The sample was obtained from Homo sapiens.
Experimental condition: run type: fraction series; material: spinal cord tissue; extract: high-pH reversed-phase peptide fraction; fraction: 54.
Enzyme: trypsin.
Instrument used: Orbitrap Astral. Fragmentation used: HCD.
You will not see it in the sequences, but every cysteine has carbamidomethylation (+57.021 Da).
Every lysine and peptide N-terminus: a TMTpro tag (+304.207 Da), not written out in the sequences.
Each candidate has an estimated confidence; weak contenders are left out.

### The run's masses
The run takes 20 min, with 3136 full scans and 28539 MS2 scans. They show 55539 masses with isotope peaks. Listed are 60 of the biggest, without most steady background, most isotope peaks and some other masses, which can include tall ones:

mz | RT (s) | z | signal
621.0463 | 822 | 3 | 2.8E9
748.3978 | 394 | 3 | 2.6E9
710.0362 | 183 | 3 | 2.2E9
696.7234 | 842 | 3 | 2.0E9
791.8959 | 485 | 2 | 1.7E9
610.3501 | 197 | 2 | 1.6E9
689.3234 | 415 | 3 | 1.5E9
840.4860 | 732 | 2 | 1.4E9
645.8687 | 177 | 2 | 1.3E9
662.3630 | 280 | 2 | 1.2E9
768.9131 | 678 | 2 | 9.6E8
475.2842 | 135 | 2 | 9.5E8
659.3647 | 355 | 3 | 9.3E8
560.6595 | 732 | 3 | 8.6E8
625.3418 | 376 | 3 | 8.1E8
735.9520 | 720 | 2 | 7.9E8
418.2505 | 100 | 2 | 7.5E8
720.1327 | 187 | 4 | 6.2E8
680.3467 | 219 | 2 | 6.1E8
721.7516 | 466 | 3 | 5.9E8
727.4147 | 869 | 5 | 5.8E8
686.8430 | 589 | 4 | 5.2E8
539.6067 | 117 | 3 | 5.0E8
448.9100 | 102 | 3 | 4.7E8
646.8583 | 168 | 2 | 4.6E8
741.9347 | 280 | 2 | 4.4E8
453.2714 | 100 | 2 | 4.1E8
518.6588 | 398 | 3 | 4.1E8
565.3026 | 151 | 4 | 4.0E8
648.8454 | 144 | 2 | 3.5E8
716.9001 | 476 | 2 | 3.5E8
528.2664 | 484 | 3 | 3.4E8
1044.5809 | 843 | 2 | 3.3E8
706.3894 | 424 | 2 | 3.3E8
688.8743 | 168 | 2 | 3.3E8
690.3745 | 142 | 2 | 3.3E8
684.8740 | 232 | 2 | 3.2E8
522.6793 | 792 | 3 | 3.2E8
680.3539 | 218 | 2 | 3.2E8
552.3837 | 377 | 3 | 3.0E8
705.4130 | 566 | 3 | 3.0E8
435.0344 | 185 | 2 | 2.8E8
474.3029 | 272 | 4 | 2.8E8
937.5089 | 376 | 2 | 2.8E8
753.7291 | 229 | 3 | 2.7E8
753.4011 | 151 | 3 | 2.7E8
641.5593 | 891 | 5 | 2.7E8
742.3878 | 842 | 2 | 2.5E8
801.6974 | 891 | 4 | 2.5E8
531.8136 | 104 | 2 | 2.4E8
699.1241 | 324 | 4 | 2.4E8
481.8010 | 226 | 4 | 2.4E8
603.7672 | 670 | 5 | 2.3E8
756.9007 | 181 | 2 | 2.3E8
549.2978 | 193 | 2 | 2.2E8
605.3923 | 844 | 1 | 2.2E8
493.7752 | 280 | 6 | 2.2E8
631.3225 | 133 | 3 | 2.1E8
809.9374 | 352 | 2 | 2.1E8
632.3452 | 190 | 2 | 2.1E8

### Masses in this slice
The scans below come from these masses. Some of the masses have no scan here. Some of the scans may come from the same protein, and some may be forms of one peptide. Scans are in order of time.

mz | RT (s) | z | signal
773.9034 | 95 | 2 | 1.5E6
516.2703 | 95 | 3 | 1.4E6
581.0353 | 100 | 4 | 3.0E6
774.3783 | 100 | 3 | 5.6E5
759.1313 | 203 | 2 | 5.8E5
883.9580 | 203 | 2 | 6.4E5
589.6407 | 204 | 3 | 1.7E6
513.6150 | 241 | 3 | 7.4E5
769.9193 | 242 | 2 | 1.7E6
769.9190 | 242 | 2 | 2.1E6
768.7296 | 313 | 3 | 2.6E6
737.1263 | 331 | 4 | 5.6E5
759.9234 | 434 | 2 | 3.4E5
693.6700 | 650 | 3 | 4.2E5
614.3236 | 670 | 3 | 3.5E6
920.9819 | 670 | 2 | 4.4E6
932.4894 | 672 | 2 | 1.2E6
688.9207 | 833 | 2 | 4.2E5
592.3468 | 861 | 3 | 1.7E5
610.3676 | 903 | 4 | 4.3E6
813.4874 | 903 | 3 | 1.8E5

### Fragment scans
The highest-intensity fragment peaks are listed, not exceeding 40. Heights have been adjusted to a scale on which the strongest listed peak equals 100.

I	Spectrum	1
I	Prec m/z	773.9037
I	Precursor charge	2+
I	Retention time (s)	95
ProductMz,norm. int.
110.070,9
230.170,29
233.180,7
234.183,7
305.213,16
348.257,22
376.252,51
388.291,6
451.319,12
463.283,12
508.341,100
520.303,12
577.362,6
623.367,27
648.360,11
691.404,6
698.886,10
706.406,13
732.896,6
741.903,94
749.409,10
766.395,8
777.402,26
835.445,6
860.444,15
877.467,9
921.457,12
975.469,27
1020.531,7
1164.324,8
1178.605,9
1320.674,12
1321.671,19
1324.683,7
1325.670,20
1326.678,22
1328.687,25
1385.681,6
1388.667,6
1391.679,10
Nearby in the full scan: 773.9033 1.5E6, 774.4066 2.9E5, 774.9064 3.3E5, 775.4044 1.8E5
Call: ASGQEM[+15.9949]N[+0.9840]GK
Assignment confidence: firm
Source protein: Tubulin polymerization-promoting protein family member 3 (TPPP3, Q9BW30)
Peak labels: y2+ at 508.341; precursor-CH4SO++ at 741.903; b1+ at 376.252; y3+ at 623.367; b7-CH4SO+ at 975.469; b5+ at 777.402; a1+ at 348.257; intact tag at 305.213; b6-CH4SO+ at 860.444; y4-CH4SO+ at 706.406; b2+ at 463.283; y1+ at 451.319; b3+ at 520.303; b4+ at 648.360; a5+ at 749.409; y7-CH4SO+ at 1020.531; y5-CH4SO+ at 835.445

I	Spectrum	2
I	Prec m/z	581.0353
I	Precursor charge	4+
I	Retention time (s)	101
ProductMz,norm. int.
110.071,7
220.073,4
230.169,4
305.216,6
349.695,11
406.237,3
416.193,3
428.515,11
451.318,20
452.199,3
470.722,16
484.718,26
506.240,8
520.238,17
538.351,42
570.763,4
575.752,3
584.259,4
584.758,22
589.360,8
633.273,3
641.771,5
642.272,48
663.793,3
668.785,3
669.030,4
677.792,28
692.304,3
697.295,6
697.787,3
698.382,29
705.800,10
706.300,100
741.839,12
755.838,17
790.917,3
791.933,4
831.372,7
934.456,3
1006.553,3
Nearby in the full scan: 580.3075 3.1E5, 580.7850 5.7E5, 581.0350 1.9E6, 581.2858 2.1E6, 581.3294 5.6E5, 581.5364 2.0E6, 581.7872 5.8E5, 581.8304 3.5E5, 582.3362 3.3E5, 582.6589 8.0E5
Call: HNCDHAEDAGVICSK
Assignment confidence: firm
Source protein: Scavenger receptor cysteine-rich type 1 protein M130 (CD163, Q86VB7)
Peak labels: b10++ at 706.300; b8++ at 642.272; y2+ at 538.351; y3+ at 698.382; b9++ at 677.792; b5++ at 484.718; b7++ at 584.758; y1+ at 451.318; b6++ at 520.238; b11++ at 755.838; y14++++ at 470.722; y3++ at 349.695; b8+++ at 428.515; b4+ at 831.372; Imm-H at 110.071; b10-H2O++ at 697.295; intact tag at 305.216; y4++ at 406.237; b8-H2O++ at 633.273; b4++ at 416.193; b10-NH3++ at 697.787; b9-H2O++ at 668.785; b9+++ at 452.199; b7-H2O++ at 575.752

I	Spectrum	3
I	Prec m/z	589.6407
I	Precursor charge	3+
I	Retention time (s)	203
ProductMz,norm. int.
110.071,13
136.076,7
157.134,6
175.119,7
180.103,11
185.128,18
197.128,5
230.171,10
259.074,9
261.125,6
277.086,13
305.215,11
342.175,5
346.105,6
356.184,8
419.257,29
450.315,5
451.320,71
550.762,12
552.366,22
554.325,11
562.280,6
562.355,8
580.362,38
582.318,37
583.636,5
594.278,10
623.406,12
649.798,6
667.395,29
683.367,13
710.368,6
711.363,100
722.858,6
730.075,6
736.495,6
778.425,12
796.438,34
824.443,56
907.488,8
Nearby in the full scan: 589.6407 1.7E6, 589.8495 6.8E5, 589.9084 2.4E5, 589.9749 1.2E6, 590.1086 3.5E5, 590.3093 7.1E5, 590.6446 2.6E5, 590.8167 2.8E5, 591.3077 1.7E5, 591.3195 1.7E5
Call: NYELM[+15.9949]ESEK
Assignment confidence: firm
Source protein: Erlin-2 (ERLIN2, O94905)
Peak labels: b3+ at 711.363; y1+ at 451.320; b4+ at 824.443; y2+ at 580.362; b2+ at 582.318; y4+ at 796.438; b1+ at 419.257; y3+ at 667.395; M[+15.9949]E internal at 277.086; a3+ at 683.367; y4-H2O+ at 778.425; intact tag at 305.215; a2+ at 554.325; M[+15.9949]E-H2O internal at 259.074; y2-H2O+ at 562.355; b5-CH4SO+ at 907.488; Imm-Y at 136.076; LM[+15.9949] internal at 261.125; precursor-H2O+++ at 583.636

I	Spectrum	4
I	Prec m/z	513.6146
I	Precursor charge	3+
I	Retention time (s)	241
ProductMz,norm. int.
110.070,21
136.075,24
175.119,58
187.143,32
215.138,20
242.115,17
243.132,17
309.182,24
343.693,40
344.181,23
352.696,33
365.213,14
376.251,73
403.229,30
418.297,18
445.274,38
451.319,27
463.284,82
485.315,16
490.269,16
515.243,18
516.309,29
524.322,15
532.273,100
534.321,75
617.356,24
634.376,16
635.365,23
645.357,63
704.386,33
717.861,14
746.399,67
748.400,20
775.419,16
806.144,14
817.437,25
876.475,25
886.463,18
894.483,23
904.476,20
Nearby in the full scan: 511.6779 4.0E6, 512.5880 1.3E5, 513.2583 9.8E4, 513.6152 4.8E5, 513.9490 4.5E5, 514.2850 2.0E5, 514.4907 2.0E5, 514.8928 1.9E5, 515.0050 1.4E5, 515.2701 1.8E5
Call: ASATSATLELDR
Assignment confidence: firm
Source protein: Transforming growth factor beta-1-induced transcript 1 protein (TGFB1I1, O43294)
Peak labels: y4+ at 532.273; b2+ at 463.284; b3+ at 534.321; b1+ at 376.251; y6+ at 746.399; y5+ at 645.357; y1+ at 175.119; b2-H2O+ at 445.274; b5-H2O+ at 704.386; TL-CO internal at 187.143; y3+ at 403.229; b3-H2O+ at 516.309; y7+ at 817.437; b7-H2O+ at 876.475; b4-H2O+ at 617.356; b4+ at 635.365; b7+ at 894.483; TLE internal at 344.181; TL internal at 215.138; y8+ at 904.476; y4-NH3+ at 515.243; y8-H2O+ at 886.463; LE internal at 243.132; b6-H2O+ at 775.419

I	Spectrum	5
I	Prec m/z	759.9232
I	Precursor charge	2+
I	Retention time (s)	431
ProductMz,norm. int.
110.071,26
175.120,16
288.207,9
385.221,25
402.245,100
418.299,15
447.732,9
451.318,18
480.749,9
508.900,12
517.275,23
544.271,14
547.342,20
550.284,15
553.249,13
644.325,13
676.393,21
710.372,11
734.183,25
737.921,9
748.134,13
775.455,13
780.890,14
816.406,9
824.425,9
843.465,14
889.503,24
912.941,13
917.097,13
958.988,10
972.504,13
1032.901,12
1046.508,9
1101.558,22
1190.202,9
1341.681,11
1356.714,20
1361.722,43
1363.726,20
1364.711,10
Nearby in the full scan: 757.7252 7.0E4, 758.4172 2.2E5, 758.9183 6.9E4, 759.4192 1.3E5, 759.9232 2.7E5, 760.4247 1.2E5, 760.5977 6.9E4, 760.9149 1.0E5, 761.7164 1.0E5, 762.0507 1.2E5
Call: LEEVNLN[+0.9840]NIR
Assignment confidence: firm
Source protein: Tropomodulin-1 (TMOD1, P28289)
Peak labels: y3+ at 402.245; y3-NH3+ at 385.221; b5+ at 889.503; y4+ at 517.275; y9+ at 1101.558; b3+ at 676.393; b2+ at 547.342; y1+ at 175.120; b1+ at 418.299; y7+ at 843.465; b4+ at 775.455; y8+ at 972.504; y2+ at 288.207

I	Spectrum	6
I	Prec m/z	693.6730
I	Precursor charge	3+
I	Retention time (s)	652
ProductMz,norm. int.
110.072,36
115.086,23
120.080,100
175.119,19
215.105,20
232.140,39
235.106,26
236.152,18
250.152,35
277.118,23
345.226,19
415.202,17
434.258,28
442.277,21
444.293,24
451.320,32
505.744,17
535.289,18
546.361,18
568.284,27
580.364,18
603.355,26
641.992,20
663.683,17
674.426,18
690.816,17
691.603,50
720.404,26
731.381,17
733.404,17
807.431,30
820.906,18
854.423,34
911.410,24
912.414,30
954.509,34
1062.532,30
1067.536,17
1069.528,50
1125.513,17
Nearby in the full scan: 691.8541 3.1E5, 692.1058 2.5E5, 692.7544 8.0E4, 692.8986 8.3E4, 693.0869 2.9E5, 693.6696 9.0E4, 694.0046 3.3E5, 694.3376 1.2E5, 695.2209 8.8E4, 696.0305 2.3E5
Call: EM[+15.9949]TDGGVDFSFEVIGR
Assignment confidence: firm
Source protein: All-trans-retinol dehydrogenase [NAD(+)] ADH1B (ADH1B, P00325) (or a close relative)
Peak labels: Imm-F at 120.080; y9+ at 1069.528; y2+ at 232.140; y8+ at 954.509; y7+ at 807.431; b1+ at 434.258; y6+ at 720.404; b6+ at 911.410; y4+ at 444.293; y1+ at 175.119; y3+ at 345.226; b8+ at 1125.513; y13-NH3++ at 690.816

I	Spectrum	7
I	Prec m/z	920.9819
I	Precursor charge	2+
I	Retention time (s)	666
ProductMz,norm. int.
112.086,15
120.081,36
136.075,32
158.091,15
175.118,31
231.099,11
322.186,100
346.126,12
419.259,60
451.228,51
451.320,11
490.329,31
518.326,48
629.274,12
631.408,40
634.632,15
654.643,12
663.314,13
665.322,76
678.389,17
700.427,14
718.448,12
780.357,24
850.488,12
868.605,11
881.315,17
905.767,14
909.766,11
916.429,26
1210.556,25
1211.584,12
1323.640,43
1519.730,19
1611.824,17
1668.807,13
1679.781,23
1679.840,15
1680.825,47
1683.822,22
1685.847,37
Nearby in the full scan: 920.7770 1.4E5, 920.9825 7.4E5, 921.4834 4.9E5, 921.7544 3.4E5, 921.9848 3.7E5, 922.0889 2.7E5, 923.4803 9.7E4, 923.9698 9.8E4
Call: NVISLTEDVDEFR
Assignment confidence: firm
Source protein: Integrin beta-4 (ITGB4, P16144)
Peak labels: y2+ at 322.186; y5+ at 665.322; b1+ at 419.259; y3+ at 451.228; b2+ at 518.326; y11+ at 1323.640; b3+ at 631.408; Imm-F at 120.081; a2+ at 490.329; y1+ at 175.118; y10+ at 1210.556; y6+ at 780.357; y1-NH3+ at 158.091; Imm-R-NH3 at 112.086; b4-H2O+ at 700.427; TED internal at 346.126; b4+ at 718.448; TE internal at 231.099

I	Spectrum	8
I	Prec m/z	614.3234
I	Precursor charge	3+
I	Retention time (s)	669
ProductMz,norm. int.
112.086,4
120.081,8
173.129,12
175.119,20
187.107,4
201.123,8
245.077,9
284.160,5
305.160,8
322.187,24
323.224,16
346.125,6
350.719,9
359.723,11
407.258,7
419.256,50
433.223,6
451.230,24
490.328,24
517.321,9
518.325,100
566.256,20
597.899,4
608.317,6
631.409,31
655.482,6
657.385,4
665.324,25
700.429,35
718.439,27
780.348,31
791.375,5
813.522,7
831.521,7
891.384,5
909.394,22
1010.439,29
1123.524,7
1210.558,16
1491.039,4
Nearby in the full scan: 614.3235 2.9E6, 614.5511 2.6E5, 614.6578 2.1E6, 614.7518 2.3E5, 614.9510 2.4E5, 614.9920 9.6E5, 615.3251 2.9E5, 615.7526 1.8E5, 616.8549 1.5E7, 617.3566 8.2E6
Same neutral mass as scan 7, in a different charge state and at about the same time. Recurring here: that scan's b3+, b4+, y1+, y2+, y3+, y5+, y6+ and y10+.
Call: NVISLTEDVDEFR
Assignment confidence: firm
Source protein: Integrin beta-4 (ITGB4, P16144)
Peak labels: b2+ at 518.325; b1+ at 419.256; b4-H2O+ at 700.429; b3+ at 631.409; y6+ at 780.348; y8+ at 1010.439; b4+ at 718.439; y5+ at 665.324; a2+ at 490.328; y3+ at 451.230; y2+ at 322.187; y7+ at 909.394; y1+ at 175.119; y4+ at 566.256; y10+ at 1210.558; IS-CO internal at 173.129; ED internal at 245.077; IS internal at 201.123; y2-NH3+ at 305.160; Imm-F at 120.081; y9+ at 1123.524; b5+ at 831.521; TED internal at 346.125; precursor-H2O+++ at 608.317; y3-H2O+ at 433.223; y7-H2O+ at 891.384; Imm-R-NH3 at 112.086

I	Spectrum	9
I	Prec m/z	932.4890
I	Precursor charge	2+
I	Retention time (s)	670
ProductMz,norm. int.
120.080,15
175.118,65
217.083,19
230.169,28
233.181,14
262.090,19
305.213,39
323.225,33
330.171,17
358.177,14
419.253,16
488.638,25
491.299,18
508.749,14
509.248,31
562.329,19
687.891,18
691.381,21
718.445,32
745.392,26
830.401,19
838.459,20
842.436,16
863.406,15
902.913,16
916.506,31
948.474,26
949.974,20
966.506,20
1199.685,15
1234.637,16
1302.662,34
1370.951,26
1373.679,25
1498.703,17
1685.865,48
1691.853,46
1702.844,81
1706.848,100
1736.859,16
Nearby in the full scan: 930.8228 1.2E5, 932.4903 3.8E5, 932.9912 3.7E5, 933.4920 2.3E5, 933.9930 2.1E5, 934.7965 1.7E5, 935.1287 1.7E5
Call: WAEGAESLEVLAER
Assignment confidence: good
Source protein: [F-actin]-monooxygenase MICAL1 (MICAL1, Q8TDZ2)
Peak labels: y1+ at 175.118; intact tag at 305.213; y12+ at 1302.662; y8+ at 916.506; b6+ at 948.474; y13+ at 1373.679; b3+ at 691.381; b2+ at 562.329; b1+ at 491.299; y3-NH3+ at 358.177

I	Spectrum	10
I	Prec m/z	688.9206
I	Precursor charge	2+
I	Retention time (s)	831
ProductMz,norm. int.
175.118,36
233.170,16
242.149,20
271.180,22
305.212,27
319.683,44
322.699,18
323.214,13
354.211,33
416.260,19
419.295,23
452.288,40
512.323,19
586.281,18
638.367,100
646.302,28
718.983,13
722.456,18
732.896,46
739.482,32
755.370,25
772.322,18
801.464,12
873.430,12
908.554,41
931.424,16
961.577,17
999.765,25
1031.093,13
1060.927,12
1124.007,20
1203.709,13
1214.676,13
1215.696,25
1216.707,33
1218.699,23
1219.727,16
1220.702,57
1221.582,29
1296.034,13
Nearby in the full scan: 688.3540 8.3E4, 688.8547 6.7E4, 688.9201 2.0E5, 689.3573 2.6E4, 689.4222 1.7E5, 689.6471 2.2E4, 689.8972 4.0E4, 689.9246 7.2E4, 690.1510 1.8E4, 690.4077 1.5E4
Call: FWPIIQIR
Assignment confidence: good
Source protein: Cullin-7 (CUL7, Q14999) (or a close relative)
Peak labels: b2+ at 638.367; b1+ at 452.288; y1+ at 175.118; y6+ at 739.482; intact tag at 305.212; y2-NH3+ at 271.180; y3+ at 416.260; y4-NH3+ at 512.323; y6-NH3+ at 722.456; b5+ at 961.577

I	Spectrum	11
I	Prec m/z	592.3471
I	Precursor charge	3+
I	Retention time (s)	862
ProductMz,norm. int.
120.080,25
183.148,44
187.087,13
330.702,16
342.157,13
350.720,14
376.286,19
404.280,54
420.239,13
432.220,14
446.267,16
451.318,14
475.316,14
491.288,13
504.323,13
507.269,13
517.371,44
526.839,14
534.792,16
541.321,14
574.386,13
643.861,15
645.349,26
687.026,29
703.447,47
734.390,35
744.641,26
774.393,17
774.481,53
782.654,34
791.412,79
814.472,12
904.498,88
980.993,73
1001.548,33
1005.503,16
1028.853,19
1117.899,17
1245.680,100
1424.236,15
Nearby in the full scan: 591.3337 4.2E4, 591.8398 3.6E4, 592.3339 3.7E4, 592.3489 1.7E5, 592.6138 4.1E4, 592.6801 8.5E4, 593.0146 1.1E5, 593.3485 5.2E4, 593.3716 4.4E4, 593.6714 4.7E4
Call: VIWAPLGGGIFGQR
Assignment confidence: firm
Source protein: Rho GTPase-activating protein 22 (ARHGAP22, Q7Z5H3)
Peak labels: y9+ at 904.498; y8+ at 791.412; b1+ at 404.280; b4+ at 774.481; b3+ at 703.447; b2+ at 517.371; y7+ at 734.390; y10+ at 1001.548; Imm-F at 120.080; a1+ at 376.286; y8-NH3+ at 774.393; y4+ at 507.269

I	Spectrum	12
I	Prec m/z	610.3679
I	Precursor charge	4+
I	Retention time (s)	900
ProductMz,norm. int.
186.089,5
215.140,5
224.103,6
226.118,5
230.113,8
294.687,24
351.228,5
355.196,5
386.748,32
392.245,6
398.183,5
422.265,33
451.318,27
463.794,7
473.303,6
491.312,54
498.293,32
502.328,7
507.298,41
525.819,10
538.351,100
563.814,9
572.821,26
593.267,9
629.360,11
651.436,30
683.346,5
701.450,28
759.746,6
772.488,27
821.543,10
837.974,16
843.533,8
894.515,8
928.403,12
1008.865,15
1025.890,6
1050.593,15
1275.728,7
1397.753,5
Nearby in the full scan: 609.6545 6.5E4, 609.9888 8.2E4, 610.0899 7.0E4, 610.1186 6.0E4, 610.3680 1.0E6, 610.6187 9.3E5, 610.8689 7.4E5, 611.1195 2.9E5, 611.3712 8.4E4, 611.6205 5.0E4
Call: SVPLAATSMLITQGLISK
Assignment confidence: firm
Source protein: OCIA domain-containing protein 1 (OCIAD1, Q9NX40)
Peak labels: y2+ at 538.351; b2+ at 491.312; y3+ at 651.436; b4+ at 701.450; y1+ at 451.318; b5+ at 772.488; y5+ at 821.543; TQ internal at 230.113; b6+ at 843.533; b10+ at 1275.728; b1+ at 392.245; b2-H2O+ at 473.303; IT internal at 215.140; QG internal at 186.089

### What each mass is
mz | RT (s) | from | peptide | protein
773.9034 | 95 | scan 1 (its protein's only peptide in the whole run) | ASGQEM[+15.9949]N[+0.9840]GK | TPPP3 (rests on one peptide)
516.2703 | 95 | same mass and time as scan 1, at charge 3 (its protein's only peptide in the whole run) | ASGQEM[+15.9949]N[+0.9840]GK | TPPP3 (rests on one peptide)
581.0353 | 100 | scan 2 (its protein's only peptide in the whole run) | HNCDHAEDAGVICSK | CD163 (rests on one peptide)
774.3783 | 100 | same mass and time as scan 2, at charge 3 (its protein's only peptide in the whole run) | HNCDHAEDAGVICSK | CD163 (rests on one peptide)
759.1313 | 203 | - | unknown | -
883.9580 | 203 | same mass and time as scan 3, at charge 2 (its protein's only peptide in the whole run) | NYELM[+15.9949]ESEK | ERLIN2 (rests on one peptide)
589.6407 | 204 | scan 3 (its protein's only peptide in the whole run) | NYELM[+15.9949]ESEK | ERLIN2 (rests on one peptide)
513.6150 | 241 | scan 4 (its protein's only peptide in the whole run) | ASATSATLELDR | TGFB1I1 (rests on one peptide)
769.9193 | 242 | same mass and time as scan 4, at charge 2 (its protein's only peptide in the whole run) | ASATSATLELDR | TGFB1I1 (rests on one peptide)
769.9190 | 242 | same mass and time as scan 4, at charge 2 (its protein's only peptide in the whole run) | ASATSATLELDR | TGFB1I1 (rests on one peptide)
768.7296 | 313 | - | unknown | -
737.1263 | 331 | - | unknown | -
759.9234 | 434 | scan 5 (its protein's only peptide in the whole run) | LEEVNLN[+0.9840]NIR | TMOD1 (rests on one peptide)
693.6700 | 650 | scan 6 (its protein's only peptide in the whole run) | EM[+15.9949]TDGGVDFSFEVIGR | ADH1B (or a close relative) (rests on one peptide)
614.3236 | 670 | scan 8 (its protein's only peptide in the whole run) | NVISLTEDVDEFR | ITGB4 (rests on one peptide)
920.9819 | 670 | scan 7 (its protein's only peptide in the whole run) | NVISLTEDVDEFR | ITGB4 (rests on one peptide)
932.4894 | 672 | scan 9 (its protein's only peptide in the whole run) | WAEGAESLEVLAER | MICAL1 (rests on one peptide)
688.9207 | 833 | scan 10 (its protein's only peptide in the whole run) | FWPIIQIR | CUL7 (or a close relative) (rests on one peptide)
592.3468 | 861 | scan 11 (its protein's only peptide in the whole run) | VIWAPLGGGIFGQR | ARHGAP22 (rests on one peptide)
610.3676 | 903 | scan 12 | SVPLAATSMLITQGLISK | OCIAD1
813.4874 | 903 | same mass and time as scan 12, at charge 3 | SVPLAATSMLITQGLISK | OCIAD1